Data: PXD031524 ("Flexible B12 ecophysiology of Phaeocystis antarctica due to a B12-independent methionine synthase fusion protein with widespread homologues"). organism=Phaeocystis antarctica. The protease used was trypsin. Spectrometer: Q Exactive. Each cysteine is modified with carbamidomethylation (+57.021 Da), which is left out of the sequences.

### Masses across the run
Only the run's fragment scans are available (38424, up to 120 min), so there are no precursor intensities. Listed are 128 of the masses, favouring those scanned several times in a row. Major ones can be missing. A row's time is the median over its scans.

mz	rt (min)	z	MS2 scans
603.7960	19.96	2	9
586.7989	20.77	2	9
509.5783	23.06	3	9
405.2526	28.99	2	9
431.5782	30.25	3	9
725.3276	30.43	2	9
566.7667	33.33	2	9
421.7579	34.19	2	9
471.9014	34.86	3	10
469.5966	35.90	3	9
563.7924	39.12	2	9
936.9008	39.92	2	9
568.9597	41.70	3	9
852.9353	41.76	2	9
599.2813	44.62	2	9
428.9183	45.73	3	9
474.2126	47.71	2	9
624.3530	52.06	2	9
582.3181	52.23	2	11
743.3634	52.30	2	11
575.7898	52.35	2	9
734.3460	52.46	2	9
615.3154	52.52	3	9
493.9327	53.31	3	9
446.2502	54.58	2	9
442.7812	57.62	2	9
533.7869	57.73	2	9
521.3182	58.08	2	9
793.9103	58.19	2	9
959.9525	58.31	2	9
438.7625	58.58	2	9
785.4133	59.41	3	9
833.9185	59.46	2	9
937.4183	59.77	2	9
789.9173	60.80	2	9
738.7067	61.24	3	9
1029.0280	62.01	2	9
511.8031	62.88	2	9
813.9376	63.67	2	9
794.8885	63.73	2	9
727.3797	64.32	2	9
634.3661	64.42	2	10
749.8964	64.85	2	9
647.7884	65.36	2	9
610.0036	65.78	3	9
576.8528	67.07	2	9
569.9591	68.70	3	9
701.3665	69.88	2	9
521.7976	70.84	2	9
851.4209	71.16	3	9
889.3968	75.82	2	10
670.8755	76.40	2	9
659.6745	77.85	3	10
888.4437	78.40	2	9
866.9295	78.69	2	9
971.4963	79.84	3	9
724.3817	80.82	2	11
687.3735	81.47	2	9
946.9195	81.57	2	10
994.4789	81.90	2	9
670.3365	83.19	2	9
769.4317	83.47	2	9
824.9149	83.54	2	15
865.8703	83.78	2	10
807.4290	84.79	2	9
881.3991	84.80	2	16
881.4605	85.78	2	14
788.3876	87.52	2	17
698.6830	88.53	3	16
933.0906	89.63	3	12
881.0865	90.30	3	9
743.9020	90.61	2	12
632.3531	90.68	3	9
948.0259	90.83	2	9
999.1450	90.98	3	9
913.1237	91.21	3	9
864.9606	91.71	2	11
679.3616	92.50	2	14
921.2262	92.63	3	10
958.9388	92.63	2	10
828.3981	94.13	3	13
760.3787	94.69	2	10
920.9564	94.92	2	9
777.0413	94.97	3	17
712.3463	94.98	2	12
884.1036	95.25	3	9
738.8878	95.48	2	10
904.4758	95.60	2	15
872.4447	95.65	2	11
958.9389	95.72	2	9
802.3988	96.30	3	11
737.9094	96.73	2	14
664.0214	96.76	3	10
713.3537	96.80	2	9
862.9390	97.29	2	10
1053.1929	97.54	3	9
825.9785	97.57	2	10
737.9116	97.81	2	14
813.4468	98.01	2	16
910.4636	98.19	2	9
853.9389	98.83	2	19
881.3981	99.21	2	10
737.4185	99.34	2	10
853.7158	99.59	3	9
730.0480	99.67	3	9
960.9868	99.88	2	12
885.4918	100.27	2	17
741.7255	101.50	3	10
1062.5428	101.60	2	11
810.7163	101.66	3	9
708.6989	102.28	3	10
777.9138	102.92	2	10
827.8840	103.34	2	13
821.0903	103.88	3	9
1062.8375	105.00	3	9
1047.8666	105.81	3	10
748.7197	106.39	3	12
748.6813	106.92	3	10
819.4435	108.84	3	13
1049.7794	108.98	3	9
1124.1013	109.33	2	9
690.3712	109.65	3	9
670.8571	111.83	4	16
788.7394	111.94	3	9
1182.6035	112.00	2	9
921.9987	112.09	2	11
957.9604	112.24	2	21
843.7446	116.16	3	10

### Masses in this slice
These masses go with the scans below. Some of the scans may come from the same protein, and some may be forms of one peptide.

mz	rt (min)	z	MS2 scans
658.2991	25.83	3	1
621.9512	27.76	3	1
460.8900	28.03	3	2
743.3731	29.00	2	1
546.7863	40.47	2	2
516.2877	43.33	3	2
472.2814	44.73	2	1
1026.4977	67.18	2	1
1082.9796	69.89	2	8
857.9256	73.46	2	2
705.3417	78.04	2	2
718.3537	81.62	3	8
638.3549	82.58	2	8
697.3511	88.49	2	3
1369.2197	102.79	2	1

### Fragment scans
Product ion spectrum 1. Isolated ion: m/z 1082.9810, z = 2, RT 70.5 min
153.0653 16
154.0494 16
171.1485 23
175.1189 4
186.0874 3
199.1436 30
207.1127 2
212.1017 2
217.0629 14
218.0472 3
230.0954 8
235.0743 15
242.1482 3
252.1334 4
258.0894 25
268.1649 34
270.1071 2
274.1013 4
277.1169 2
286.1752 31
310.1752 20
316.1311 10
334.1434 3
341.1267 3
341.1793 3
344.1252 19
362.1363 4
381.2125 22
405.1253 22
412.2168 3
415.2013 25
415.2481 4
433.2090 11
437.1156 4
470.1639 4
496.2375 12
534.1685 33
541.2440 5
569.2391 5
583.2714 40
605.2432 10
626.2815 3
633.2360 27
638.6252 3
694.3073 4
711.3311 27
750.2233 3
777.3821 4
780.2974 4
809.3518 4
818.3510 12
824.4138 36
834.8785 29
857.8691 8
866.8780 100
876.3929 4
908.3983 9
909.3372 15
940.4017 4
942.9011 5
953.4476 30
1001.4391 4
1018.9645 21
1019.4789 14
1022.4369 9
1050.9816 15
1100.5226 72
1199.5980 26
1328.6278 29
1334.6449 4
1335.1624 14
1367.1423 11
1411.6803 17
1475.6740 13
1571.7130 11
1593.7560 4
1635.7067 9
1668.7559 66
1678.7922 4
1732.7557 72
Ranking: none found

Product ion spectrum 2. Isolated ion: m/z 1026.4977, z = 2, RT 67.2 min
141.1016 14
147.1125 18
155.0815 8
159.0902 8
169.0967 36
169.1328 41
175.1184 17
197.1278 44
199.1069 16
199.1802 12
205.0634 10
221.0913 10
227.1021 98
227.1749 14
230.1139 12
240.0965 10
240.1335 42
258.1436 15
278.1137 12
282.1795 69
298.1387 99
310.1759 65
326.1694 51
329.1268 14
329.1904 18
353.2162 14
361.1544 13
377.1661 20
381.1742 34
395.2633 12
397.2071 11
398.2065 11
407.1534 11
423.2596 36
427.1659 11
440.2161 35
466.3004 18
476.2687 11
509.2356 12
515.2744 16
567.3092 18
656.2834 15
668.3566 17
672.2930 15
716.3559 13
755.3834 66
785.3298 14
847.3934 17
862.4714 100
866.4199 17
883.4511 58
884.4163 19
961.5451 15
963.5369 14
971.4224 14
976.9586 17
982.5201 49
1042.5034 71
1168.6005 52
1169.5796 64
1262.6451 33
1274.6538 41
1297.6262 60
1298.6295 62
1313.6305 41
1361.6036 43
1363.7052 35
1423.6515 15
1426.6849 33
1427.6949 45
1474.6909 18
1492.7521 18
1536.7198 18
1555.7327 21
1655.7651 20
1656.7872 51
Ranking:
* VPEATQEEWVQSTSGLYK (confidence 99%)
Peak labels: 147.1125 is y1; 310.1759 is y2; 423.2596 is y3; 567.3092 is y5; 668.3566 is y6; 755.3834 is y7; 883.4511 is y8; 982.5201 is y9; 1168.6005 is y10; 1426.6849 is y12; 1655.7651 is y14; 976.9586 is y17++; 197.1278 is b2; 326.1694 is b3; 397.2071 is b4; 866.4199 is y8-NH3; 1536.7198 is y13-H2O; 169.1328 is a2; 240.1335 is int(SGL-H2O); 258.1436 is int(SGL); 298.1387 is int(PEA); 656.2834 is int(PEATQE); 159.0902 is imm. W; 1427.6949 is y12 isotope

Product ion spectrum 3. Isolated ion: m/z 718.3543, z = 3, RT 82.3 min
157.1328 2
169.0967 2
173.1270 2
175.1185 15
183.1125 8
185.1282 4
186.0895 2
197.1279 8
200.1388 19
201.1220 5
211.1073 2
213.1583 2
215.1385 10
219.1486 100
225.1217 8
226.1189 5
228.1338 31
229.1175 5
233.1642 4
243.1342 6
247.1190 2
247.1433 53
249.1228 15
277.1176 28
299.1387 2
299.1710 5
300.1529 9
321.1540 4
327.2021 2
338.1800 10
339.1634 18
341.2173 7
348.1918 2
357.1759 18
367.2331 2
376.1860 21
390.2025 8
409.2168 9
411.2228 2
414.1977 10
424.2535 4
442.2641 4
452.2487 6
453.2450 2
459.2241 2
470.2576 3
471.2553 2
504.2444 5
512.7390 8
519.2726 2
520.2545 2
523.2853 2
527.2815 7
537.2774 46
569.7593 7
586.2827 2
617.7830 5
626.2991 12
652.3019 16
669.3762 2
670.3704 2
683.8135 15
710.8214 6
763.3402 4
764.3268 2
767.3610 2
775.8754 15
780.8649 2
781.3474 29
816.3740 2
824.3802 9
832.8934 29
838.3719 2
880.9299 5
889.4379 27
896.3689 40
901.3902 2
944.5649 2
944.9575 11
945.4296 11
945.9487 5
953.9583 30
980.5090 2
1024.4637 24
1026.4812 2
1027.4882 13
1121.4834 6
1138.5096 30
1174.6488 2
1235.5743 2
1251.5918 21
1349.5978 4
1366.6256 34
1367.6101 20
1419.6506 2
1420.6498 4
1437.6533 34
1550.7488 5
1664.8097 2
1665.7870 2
Ranking:
* VFELNLADLNKDEDQAYR (confidence 99%)
Peak labels: 175.1185 is y1; 338.1800 is y2; 409.2168 is y3; 537.2774 is y4; 652.3019 is y5; 781.3474 is y6; 896.3689 is y7; 1024.4637 is y8; 512.7390 is y8++; 1138.5096 is y9; 569.7593 is y9++; 1251.5918 is y10; 626.2991 is y10++; 1366.6256 is y11; 683.8135 is y11++; 1437.6533 is y12; 1550.7488 is y13; 775.8754 is y13++; 832.8934 is y14++; 889.4379 is y15++; 953.9583 is y16++; 1027.4882 is y17++; 247.1433 is b2; 376.1860 is b3; 321.1540 is y2-NH3; 520.2545 is y4-NH3; 763.3402 is y6-H2O; 764.3268 is y6-NH3; 1121.4834 is y9-NH3; 617.7830 is y10-NH3++; 1349.5978 is y11-NH3; 1419.6506 is y12-H2O; 710.8214 is y12-NH3++; 767.3610 is y13-NH3++; 824.3802 is y14-NH3++; 880.9299 is y15-NH3++; 944.9575 is y16-H2O++; 471.2553 is b4-H2O; 586.2827 is b5-NH3; 219.1486 is a2; 348.1918 is a3; 157.1328 is int(LA-CO); 185.1282 is int(LA); 200.1388 is int(LN-CO); 201.1220 is int(DL-CO); 215.1385 is int(EL-CO); 225.1217 is int(EL-H2O); 228.1338 is int(LN); 229.1175 is int(DL); 243.1342 is int(EL); 249.1228 is int(FE-CO); 277.1176 is int(FE); 299.1710 is int(NLA); 300.1529 is int(LAD); 339.1634 is int(ELN-H2O); 341.2173 is int(LNL); 357.1759 is int(ELN); 390.2025 is int(FEL); 414.1977 is int(NLAD); 470.2576 is int(ELNL); 504.2444 is int(FELN)

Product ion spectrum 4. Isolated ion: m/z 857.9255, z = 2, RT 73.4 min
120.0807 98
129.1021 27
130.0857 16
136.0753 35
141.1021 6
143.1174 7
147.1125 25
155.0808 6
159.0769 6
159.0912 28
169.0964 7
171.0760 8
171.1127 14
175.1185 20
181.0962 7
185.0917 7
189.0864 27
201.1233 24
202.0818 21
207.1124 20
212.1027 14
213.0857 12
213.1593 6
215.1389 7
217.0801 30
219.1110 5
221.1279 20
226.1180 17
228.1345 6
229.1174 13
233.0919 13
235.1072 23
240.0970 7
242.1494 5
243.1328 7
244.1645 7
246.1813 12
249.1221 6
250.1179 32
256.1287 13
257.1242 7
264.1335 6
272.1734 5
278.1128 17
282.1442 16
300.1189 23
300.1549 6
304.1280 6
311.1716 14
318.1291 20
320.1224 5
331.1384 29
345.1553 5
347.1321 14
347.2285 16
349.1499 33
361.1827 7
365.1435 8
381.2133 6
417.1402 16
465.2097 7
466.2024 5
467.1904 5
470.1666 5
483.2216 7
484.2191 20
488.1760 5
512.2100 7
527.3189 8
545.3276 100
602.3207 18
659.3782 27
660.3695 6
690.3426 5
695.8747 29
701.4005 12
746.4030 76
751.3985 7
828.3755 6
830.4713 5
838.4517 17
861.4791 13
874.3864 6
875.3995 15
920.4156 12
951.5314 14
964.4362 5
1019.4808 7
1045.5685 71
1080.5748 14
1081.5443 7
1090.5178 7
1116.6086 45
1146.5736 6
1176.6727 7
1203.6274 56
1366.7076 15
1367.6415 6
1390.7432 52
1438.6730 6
Ranking:
* FSNYSAWLSNPTTVK (confidence 99%)
Peak labels: 147.1125 is y1; 246.1813 is y2; 347.2285 is y3; 545.3276 is y5; 659.3782 is y6; 746.4030 is y7; 1045.5685 is y9; 1116.6086 is y10; 1203.6274 is y11; 602.3207 is y11++; 1366.7076 is y12; 235.1072 is b2; 349.1499 is b3; 512.2100 is b4; 129.1021 is y1-H2O; 130.0857 is y1-NH3; 527.3189 is y5-H2O; 331.1384 is b3-H2O; 207.1124 is a2; 484.2191 is a4; 159.0769 is int(SA); 201.1233 is int(LS); 202.0818 is int(SN); 212.1027 is int(NP); 250.1179 is int(NY-CO); 278.1128 is int(NY); 282.1442 is int(PTT-H2O); 300.1549 is int(PTT); 345.1553 is int(SAW); 347.1321 is int(SNY-H2O); 365.1435 is int(SNY); 120.0807 is imm. F; 136.0753 is imm. Y; 159.0912 is imm. W

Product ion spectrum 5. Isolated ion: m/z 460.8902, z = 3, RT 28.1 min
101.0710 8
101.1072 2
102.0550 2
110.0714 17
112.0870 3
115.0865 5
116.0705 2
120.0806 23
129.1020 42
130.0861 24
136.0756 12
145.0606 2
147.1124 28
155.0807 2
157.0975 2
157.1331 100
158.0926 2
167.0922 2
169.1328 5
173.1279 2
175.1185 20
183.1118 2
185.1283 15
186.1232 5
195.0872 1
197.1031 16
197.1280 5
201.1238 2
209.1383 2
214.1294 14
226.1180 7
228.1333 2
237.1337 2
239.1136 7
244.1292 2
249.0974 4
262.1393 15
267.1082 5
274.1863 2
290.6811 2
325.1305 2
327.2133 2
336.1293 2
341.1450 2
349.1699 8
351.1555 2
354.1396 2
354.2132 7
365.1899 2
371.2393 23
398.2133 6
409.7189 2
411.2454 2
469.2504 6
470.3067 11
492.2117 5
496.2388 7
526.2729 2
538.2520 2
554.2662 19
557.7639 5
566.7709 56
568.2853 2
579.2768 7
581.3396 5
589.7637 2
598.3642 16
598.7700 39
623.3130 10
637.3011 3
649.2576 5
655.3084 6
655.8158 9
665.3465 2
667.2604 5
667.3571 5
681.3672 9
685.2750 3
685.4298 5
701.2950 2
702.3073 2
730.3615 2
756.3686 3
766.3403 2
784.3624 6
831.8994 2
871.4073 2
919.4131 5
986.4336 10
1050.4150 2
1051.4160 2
Ranking:
* ALGRPQDM(ox)FSDK (confidence 99%)
Peak labels: 147.1124 is y1; 262.1393 is y2; 349.1699 is y3; 496.2388 is y4; 492.2117 is y8++; 598.7700 is y10++; 655.3084 is y11++; 185.1283 is b2; 129.1020 is y1-H2O; 130.0861 is y1-NH3; 244.1292 is y2-H2O; 579.2768 is y5-CH4SO; 919.4131 is y8-CH4SO; 566.7709 is y10-CH4SO++; 589.7637 is y10-H2O++; 623.3130 is y11-CH4SO++; 157.1331 is a2; 327.2133 is int(LGR); 341.1450 is int(PQD); 101.0710 is imm. Q; 101.1072 is imm. K; 112.0870 is imm. R-NH3; 120.0806 is imm. F; 655.8158 is y11++ isotope

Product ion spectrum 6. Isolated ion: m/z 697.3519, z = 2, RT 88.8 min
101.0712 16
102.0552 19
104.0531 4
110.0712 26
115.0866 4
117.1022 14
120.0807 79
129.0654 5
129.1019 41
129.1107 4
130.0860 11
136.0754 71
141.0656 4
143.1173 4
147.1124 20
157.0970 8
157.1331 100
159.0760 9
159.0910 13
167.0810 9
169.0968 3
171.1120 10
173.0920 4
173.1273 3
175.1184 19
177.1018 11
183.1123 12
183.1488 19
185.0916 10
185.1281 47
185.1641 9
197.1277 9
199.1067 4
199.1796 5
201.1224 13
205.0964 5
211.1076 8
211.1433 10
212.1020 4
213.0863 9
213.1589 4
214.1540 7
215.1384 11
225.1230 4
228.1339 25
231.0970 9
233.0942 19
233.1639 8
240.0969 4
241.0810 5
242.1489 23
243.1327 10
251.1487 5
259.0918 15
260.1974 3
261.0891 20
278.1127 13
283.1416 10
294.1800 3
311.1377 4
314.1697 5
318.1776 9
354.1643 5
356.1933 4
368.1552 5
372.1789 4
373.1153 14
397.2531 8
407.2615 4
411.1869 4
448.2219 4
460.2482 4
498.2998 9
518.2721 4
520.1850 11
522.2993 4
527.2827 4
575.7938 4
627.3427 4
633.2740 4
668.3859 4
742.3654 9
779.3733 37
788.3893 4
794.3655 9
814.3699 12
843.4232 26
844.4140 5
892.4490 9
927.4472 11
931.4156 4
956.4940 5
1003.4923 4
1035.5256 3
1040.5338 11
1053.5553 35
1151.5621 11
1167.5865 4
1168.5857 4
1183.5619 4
Ranking:
* EMIQIPCDFLK (confidence 90%)
Peak labels: 147.1124 is y1; 260.1974 is y2; 407.2615 is y3; 522.2993 is y4; 779.3733 is y6; 892.4490 is y7; 261.0891 is b2; 129.1019 is y1-H2O; 130.0860 is y1-NH3; 1003.4923 is y8-NH3; 102.0552 is a1; 233.0942 is a2; 101.0712 is imm. Q; 104.0531 is imm. M; 120.0807 is imm. F
Probable co-eluting peptide: AIEELGFYNPLTDETHLK (3+), giving 185.1281 is b2; 314.1697 is b3; 397.2531 is y3; 498.2998 is y4; 627.3427 is y5; 742.3654 is y6; 843.4232 is y7; 1053.5553 is y9

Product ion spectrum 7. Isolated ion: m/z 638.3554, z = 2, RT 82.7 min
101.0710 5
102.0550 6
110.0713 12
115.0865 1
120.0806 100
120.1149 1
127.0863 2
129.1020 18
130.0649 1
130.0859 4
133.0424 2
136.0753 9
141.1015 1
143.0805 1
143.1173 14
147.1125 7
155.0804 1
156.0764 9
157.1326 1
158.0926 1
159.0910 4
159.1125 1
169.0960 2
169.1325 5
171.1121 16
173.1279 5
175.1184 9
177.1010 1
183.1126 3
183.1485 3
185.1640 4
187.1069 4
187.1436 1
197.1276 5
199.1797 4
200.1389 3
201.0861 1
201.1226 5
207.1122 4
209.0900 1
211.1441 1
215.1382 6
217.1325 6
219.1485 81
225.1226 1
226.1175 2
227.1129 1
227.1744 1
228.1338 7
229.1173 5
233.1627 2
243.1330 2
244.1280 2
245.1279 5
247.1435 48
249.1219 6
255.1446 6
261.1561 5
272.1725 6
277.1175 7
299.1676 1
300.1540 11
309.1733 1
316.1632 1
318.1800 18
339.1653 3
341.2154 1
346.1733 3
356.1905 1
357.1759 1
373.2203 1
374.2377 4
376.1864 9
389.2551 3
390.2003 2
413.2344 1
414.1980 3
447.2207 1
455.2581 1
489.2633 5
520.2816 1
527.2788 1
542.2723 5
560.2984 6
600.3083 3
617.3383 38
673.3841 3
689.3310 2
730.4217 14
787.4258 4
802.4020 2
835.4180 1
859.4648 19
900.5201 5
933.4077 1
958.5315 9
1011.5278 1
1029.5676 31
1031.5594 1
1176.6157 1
Compared with scan 3, the neutral mass is about 877.34 Da lighter. Recurring here: scan 3's b2 and b3. Shifted by that mass: scan 3's y10 to 374.2377 (y3 here), y12 to 560.2984 (y5 here).
Ranking:
* VFELNLADLNK (confidence 90%)
Peak labels: 147.1125 is y1; 261.1561 is y2; 374.2377 is y3; 560.2984 is y5; 673.3841 is y6; 900.5201 is y8; 1029.5676 is y9; 1176.6157 is y10; 247.1435 is b2; 376.1864 is b3; 489.2633 is b4; 787.4258 is b7; 129.1020 is y1-H2O; 130.0859 is y1-NH3; 244.1280 is y2-NH3; 1011.5278 is y9-H2O; 219.1485 is a2; 200.1389 is int(LN-CO); 201.1226 is int(DL-CO); 215.1382 is int(EL-CO); 225.1226 is int(EL-H2O); 228.1338 is int(LN); 229.1173 is int(DL); 243.1330 is int(EL); 249.1219 is int(FE-CO); 277.1175 is int(FE); 299.1676 is int(NLA); 300.1540 is int(LAD); 339.1653 is int(ELN-H2O); 341.2154 is int(LNL); 357.1759 is int(ELN); 390.2003 is int(FEL); 413.2344 is int(LADL); 414.1980 is int(NLAD); 102.0550 is imm. E; 120.0806 is imm. F

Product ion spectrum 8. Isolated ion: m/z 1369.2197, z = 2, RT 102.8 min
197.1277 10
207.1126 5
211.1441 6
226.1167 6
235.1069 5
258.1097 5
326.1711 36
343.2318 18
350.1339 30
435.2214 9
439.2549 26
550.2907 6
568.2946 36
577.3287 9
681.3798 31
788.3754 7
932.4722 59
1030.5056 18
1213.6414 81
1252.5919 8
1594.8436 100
Ranking:
* YADIPVELELPQGVPALPEEAYPVK (confidence 90%)
Peak labels: 343.2318 is y3; 577.3287 is y5; 932.4722 is y8; 1213.6414 is y11; 1594.8436 is y15; 235.1069 is b2; 350.1339 is b3; 788.3754 is b7; 1030.5056 is b9; 207.1126 is a2; 197.1277 is int(PV); 211.1441 is int(IP); 226.1167 is int(PQ); 326.1711 is int(DIP); 439.2549 is int(IPVE); 568.2946 is int(PVELE); 681.3798 is int(PVELEL)

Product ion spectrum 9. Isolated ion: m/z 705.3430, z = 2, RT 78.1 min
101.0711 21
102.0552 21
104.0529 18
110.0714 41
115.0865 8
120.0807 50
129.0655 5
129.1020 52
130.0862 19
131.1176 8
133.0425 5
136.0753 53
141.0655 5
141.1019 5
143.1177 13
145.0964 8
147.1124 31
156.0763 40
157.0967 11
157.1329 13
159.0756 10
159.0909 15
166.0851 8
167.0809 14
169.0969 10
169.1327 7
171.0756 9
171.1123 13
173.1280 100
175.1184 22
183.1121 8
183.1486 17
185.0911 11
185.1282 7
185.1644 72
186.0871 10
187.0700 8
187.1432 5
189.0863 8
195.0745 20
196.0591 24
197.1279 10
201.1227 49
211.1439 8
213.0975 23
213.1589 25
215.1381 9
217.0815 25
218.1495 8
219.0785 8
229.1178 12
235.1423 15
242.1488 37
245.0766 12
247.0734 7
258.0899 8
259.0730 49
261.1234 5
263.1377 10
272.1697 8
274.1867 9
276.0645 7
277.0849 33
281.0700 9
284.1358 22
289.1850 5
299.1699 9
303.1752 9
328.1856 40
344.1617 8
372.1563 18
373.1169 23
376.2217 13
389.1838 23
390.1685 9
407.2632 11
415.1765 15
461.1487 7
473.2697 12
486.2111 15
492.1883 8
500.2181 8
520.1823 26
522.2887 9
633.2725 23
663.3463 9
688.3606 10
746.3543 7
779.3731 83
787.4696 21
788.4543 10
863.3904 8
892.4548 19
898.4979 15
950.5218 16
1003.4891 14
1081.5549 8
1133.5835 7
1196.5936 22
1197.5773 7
Compared with scan 6, this peptide measures about 15.98 Da heavier. The peaks in common include that scan's y1, y3, y4, y6 and y7.
Ranking:
* EM(ox)IQIPCDFLK (confidence 99%)
Peak labels: 147.1124 is y1; 407.2632 is y3; 522.2887 is y4; 779.3731 is y6; 892.4548 is y7; 277.0849 is b2; 390.1685 is b3; 129.1020 is y1-H2O; 130.0862 is y1-NH3; 1003.4891 is y8-NH3; 259.0730 is b2-H2O; 372.1563 is b3-H2O; 500.2181 is b4-H2O; 102.0552 is a1; 373.1169 is int(PCD); 389.1838 is int(M(ox)IQ); 520.1823 is int(PCDF); 101.0711 is imm. Q; 104.0529 is imm. M; 120.0807 is imm. F; 133.0425 is imm. C(cam)

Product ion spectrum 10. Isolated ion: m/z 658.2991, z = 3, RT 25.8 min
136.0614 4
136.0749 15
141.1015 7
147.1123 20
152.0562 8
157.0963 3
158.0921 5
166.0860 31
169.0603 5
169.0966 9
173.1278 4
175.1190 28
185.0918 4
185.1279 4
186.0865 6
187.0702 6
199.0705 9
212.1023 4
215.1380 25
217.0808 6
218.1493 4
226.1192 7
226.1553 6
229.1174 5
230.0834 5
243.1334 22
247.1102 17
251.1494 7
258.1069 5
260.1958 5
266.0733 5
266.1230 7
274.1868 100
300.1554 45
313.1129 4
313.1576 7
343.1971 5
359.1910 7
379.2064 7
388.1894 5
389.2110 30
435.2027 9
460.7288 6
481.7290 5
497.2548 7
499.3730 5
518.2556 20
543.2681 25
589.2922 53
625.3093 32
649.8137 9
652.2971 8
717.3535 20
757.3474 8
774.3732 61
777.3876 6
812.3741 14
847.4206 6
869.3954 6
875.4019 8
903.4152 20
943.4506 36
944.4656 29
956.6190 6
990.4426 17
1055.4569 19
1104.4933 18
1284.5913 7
Ranking:
* VM(ox)IHQPM(ox)GGSEGQAEDVR (confidence 99%)
Peak labels: 175.1190 is y1; 274.1868 is y2; 389.2110 is y3; 518.2556 is y4; 589.2922 is y5; 717.3535 is y6; 774.3732 is y7; 903.4152 is y8; 990.4426 is y9; 1104.4933 is y11; 247.1102 is b2; 497.2548 is b4; 625.3093 is b5; 313.1576 is b5++; 869.3954 is b7; 435.2027 is b7++; 158.0921 is y1-NH3; 757.3474 is y7-NH3; 652.2971 is p-H2O+++; 169.0603 is int(EG-H2O); 186.0865 is int(GQ); 187.0702 is int(EG); 199.0705 is int(SE-H2O); 217.0808 is int(SE); 226.1192 is int(QP); 251.1494 is int(IH); 266.1230 is int(HQ); 379.2064 is int(IHQ)

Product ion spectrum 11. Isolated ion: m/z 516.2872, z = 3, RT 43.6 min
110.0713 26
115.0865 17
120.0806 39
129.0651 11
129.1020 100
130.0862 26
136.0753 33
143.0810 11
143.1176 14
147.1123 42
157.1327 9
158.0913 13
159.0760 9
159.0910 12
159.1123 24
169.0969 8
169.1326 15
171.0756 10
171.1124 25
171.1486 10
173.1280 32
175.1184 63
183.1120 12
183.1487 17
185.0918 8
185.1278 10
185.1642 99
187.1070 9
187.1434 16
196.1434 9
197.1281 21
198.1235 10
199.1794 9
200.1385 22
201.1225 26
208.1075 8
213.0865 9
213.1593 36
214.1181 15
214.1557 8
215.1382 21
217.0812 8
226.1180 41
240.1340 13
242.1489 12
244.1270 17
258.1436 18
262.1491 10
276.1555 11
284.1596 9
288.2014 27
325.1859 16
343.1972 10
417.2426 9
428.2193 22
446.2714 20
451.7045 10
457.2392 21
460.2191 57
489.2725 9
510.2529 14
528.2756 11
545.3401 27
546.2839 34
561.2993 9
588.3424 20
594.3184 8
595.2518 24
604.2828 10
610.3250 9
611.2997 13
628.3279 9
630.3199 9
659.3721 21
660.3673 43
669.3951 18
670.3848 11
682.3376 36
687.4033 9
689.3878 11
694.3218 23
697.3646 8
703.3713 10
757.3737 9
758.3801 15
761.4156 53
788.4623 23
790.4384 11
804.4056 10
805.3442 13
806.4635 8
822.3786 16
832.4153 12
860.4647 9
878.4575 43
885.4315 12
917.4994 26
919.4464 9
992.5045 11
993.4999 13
Ranking:
* VIVDKNPVATSFEK (confidence 99%)
Peak labels: 147.1123 is y1; 276.1555 is y2; 510.2529 is y4; 611.2997 is y5; 682.3376 is y6; 878.4575 is y8; 992.5045 is y9; 213.1593 is b2; 669.3951 is b6; 129.1020 is y1-H2O; 130.0862 is y1-NH3; 258.1436 is y2-H2O; 185.1642 is a2; 343.1972 is int(VDK); 457.2392 is int(VDKN); 120.0806 is imm. F; 993.4999 is y9 isotope

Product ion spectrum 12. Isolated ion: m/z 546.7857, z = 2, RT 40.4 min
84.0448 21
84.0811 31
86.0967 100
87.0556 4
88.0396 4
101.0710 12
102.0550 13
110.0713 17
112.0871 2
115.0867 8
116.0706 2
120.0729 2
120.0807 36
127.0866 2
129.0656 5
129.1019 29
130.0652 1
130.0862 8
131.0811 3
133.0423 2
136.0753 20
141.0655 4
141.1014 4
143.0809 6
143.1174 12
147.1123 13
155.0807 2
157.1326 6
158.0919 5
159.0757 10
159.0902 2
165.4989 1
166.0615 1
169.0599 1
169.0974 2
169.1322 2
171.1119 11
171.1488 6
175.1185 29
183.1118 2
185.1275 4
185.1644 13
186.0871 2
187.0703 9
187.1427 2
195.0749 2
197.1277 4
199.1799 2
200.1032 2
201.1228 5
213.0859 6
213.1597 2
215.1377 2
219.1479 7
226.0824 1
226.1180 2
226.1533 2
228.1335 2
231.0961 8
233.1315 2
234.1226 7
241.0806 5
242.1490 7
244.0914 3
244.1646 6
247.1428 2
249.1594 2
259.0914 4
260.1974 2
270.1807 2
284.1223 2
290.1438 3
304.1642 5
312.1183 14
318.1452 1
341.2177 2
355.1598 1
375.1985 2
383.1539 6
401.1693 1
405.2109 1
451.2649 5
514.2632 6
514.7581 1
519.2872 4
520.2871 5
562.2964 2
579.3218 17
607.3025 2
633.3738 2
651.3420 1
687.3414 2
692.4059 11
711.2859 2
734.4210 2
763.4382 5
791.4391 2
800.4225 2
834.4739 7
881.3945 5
Ranking:
* EEAAIQYIR (confidence 99%)
Peak labels: 175.1185 is y1; 451.2649 is y3; 579.3218 is y4; 692.4059 is y5; 763.4382 is y6; 834.4739 is y7; 259.0914 is b2; 401.1693 is b4; 158.0919 is y1-NH3; 562.2964 is y4-NH3; 241.0806 is b2-H2O; 312.1183 is b3-H2O; 383.1539 is b4-H2O; 102.0550 is a1; 231.0961 is a2; 405.2109 is int(IQY); 84.0448 is imm. E-H2O; 86.0967 is imm. L/I; 101.0710 is imm. Q; 112.0871 is imm. R-NH3; 136.0753 is imm. Y

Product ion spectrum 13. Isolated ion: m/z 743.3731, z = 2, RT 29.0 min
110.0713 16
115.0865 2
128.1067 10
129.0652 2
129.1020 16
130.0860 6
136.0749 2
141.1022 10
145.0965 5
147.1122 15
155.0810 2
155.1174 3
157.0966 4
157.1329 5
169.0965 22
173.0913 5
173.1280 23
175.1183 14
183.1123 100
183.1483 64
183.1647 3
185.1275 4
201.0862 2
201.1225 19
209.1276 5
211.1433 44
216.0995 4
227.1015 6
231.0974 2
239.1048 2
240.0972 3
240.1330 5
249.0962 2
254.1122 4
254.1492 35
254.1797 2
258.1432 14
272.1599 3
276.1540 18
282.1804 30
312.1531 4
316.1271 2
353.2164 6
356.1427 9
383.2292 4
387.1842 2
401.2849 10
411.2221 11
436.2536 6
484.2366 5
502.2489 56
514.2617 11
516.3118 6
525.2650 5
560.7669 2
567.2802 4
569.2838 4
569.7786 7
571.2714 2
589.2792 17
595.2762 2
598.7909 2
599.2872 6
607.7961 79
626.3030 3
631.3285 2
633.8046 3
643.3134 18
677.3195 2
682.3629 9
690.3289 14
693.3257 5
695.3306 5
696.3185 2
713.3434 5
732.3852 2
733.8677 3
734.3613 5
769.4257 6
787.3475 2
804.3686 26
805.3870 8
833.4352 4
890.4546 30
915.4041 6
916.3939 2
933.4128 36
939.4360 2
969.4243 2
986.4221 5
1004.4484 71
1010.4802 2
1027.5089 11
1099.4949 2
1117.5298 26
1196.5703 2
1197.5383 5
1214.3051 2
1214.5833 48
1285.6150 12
Ranking:
* VTAPLAENTSPEEK (confidence 99%)
Peak labels: 147.1122 is y1; 276.1540 is y2; 502.2489 is y4; 589.2792 is y5; 690.3289 is y6; 804.3686 is y7; 933.4128 is y8; 1004.4484 is y9; 1117.5298 is y10; 1214.5833 is y11; 607.7961 is y11++; 1285.6150 is y12; 643.3134 is y12++; 201.1225 is b2; 272.1599 is b3; 129.1020 is y1-H2O; 130.0860 is y1-NH3; 258.1432 is y2-H2O; 387.1842 is y3-H2O; 484.2366 is y4-H2O; 571.2714 is y5-H2O; 787.3475 is y7-NH3; 915.4041 is y8-H2O; 916.3939 is y8-NH3; 1196.5703 is y11-H2O; 598.7909 is y11-H2O++; 599.2872 is y11-NH3++; 183.1123 is b2-H2O; 254.1492 is b3-H2O; 173.1280 is a2; 734.3613 is p-H2O++; 141.1022 is int(AP-CO); 145.0965 is int(TA-CO); 155.0810 is int(TA-H2O); 157.1329 is int(LA-CO); 169.0965 is int(AP); 173.0913 is int(TA); 183.1483 is int(PL-CO); 185.1275 is int(LA); 201.0862 is int(AE); 211.1433 is int(PL); 227.1015 is int(PE); 282.1804 is int(APL); 353.2164 is int(APLA); 356.1427 is int(PEE); 383.2292 is int(TAPL); 411.2221 is int(PLAE); 525.2650 is int(PLAEN)

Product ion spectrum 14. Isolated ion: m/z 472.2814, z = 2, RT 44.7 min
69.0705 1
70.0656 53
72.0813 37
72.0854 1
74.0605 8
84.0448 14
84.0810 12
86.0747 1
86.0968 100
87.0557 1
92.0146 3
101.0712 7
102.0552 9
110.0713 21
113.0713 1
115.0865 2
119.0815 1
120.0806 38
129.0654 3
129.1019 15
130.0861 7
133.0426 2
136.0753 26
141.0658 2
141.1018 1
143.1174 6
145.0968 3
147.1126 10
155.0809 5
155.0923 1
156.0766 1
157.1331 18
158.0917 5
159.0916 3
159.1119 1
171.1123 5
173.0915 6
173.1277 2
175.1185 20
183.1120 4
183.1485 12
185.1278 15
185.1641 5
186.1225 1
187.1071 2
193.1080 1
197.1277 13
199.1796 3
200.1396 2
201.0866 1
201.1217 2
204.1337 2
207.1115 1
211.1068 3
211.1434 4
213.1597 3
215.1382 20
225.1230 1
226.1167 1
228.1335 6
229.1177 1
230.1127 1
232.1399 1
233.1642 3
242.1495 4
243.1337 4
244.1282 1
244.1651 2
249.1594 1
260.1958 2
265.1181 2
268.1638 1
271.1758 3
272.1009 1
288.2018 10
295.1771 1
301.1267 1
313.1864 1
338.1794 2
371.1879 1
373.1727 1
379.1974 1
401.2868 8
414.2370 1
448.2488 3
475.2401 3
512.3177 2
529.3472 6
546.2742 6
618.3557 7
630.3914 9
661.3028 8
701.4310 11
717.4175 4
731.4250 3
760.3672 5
Ranking:
* ELATQILR (confidence 99%)
Peak labels: 175.1185 is y1; 288.2018 is y2; 401.2868 is y3; 529.3472 is y4; 630.3914 is y5; 701.4310 is y6; 243.1337 is b2; 158.0917 is y1-NH3; 271.1758 is y2-NH3; 512.3177 is y4-NH3; 225.1230 is b2-H2O; 102.0552 is a1; 215.1382 is a2; 414.2370 is int(LATQ); 74.0605 is imm. T; 84.0448 is imm. E-H2O; 86.0968 is imm. L/I; 101.0712 is imm. Q

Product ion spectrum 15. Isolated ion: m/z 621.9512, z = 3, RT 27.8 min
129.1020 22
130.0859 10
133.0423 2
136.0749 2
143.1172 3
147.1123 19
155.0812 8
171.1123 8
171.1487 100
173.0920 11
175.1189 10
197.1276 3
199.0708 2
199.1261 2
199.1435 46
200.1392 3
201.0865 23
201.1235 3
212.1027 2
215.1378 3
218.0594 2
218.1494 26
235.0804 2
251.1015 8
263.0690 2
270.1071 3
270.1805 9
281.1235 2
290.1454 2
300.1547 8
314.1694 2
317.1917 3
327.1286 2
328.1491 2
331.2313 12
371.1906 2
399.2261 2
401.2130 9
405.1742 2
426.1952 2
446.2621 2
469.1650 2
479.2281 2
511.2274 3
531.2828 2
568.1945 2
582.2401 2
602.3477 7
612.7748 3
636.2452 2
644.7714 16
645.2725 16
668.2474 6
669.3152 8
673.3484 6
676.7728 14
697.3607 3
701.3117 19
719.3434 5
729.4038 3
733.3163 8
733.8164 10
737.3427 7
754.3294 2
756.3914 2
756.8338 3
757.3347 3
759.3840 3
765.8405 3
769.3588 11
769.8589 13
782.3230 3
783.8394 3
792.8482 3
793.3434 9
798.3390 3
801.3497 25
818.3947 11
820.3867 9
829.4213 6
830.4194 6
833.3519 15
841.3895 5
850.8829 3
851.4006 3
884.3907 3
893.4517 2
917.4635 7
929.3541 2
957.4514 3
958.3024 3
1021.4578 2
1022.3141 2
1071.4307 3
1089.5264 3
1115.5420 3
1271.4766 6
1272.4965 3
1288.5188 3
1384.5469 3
Ranking:
* VVAEIGCNHM(ox)GSM(ox)DIAK (confidence 99%)
Peak labels: 147.1123 is y1; 218.1494 is y2; 331.2313 is y3; 446.2621 is y4; 737.3427 is y7; 884.3907 is y8; 1021.4578 is y9; 511.2274 is y9++; 676.7728 is y12++; 733.3163 is y13++; 833.3519 is y15++; 199.1435 is b2; 270.1805 is b3; 399.2261 is b4; 129.1020 is y1-H2O; 130.0859 is y1-NH3; 200.1392 is y2-H2O; 201.1235 is y2-NH3; 673.3484 is y7-CH4SO; 719.3434 is y7-H2O; 820.3867 is y8-CH4SO; 479.2281 is y9-CH4SO++; 644.7714 is y12-CH4SO++; 668.2474 is y12-NH3++; 701.3117 is y13-CH4SO++; 801.3497 is y15-CH4SO++; 171.1487 is a2; 143.1172 is int(VA-CO); 171.1123 is int(VA); 173.0920 is int(AE-CO); 201.0865 is int(AE); 218.0594 is int(GC); 263.0690 is int(M(ox)D); 300.1547 is int(VAE); 314.1694 is int(AEI); 371.1906 is int(AEIG); 133.0423 is imm. C(cam); 645.2725 is y12-CH4SO++ isotope; 733.8164 is y13++ isotope

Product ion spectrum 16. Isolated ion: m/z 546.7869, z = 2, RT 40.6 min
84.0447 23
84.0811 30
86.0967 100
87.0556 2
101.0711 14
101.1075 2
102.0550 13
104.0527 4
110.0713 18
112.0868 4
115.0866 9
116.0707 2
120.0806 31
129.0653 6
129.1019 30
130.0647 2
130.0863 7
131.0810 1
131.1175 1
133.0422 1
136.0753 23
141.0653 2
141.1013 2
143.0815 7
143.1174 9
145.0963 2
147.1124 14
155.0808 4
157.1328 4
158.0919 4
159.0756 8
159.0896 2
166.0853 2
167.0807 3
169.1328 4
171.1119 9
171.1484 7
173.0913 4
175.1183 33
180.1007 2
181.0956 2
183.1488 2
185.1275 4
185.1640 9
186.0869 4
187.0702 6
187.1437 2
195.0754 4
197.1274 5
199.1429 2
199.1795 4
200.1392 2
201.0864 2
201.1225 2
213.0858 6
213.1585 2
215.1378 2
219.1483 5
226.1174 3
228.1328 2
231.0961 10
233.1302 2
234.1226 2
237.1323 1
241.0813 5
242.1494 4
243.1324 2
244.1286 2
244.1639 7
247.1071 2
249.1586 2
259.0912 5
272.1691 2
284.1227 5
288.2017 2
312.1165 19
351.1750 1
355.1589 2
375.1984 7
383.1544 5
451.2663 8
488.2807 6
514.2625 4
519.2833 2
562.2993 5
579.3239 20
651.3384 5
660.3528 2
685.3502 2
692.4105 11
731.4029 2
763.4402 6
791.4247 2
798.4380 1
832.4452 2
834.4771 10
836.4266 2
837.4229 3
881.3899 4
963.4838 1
The same precursor as scan 12 and at about the same time. The peaks in common include scan 12's b2, y1, y3, y4, y5, y6 and y7.
Ranking:
* EEAAIQYIR (confidence 99%)
Peak labels: 175.1183 is y1; 288.2017 is y2; 451.2663 is y3; 579.3239 is y4; 692.4105 is y5; 763.4402 is y6; 834.4771 is y7; 259.0912 is b2; 158.0919 is y1-NH3; 562.2993 is y4-NH3; 241.0813 is b2-H2O; 312.1165 is b3-H2O; 383.1544 is b4-H2O; 102.0550 is a1; 231.0961 is a2; 115.0866 is int(AA-CO); 143.0815 is int(AA); 157.1328 is int(AI-CO); 173.0913 is int(EA-CO); 185.1275 is int(AI); 201.0864 is int(EA); 242.1494 is int(IQ); 84.0447 is imm. E-H2O; 86.0967 is imm. L/I; 101.0711 is imm. Q; 112.0868 is imm. R-NH3; 136.0753 is imm. Y

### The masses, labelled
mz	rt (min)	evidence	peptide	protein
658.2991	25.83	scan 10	VM(ox)IHQPM(ox)GGSEGQAEDVR	ATP-dependent Clp protease proteolytic subunit (A0A7S0HKU4)
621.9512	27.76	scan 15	VVAEIGCNHM(ox)GSM(ox)DIAK	PseI/NeuA/B-like domain-containing protein (A0A7S0I2W6)
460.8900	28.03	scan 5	ALGRPQDM(ox)FSDK	psaA
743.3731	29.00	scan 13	VTAPLAENTSPEEK	GMP synthase (glutamine-hydrolyzing) (A0A7S0HDV0)
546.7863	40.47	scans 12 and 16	EEAAIQYIR	GMP synthase (glutamine-hydrolyzing) (A0A7S0HDV0)
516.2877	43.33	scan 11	VIVDKNPVATSFEK	psaA
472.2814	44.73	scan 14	ELATQILR	a variant or close relative of RNA helicase (A0A7S0NDV5)
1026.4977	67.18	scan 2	VPEATQEEWVQSTSGLYK	ATP-dependent Clp protease proteolytic subunit (A0A7S0HKU4)
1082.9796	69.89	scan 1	no label	-
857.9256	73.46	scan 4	FSNYSAWLSNPTTVK	psaA
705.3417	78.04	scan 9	EM(ox)IQIPCDFLK	PseI/NeuA/B-like domain-containing protein (A0A7S0I2W6)
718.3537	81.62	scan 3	VFELNLADLNKDEDQAYR	Small ribosomal subunit protein eS1 (A0A7S0HQA3)
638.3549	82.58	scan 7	VFELNLADLNK	Small ribosomal subunit protein eS1 (A0A7S0HQA3)
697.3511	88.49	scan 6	EMIQIPCDFLK	PseI/NeuA/B-like domain-containing protein (A0A7S0I2W6)
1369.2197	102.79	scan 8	YADIPVELELPQGVPALPEEAYPVK	RNA helicase (A0A7S0NDV5)

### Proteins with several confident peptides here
- Scans 2 and 10: 2 peptides of ATP-dependent Clp protease proteolytic subunit (PANT1444_LOCUS7693, A0A7S0HKU4). These scans cover residues 58-75 and 169-186 of its 244 residues.
- Scans 3 and 7: 2 peptides of Small ribosomal subunit protein eS1 (PANT1444_LOCUS15629, A0A7S0HQA3). These scans cover residues 65-82 of its 259 residues.
- Scans 4, 5 and 11: 3 peptides of Photosystem I P700 chlorophyll a apoprotein A1 (psaA, G9FI90). These scans cover residues 15-28, 98-112 and 464-475 of its 752 residues.
- Scans 6, 9 and 15: 2 peptides of PseI/NeuA/B-like domain-containing protein (PANT1444_LOCUS19897, A0A7S0I2W6). These scans cover residues 22-38 and 123-133 of its 307 residues.
- Scans 8 and 14: 2 peptides of RNA helicase (PANT1444_LOCUS19039, A0A7S0NDV5) or of its close relatives.
- Scans 12, 13 and 16: 2 peptides of GMP synthase (glutamine-hydrolyzing) (PANT1444_LOCUS6923, A0A7S0HDV0). These scans cover residues 211-219 and 304-317 of its 643 residues.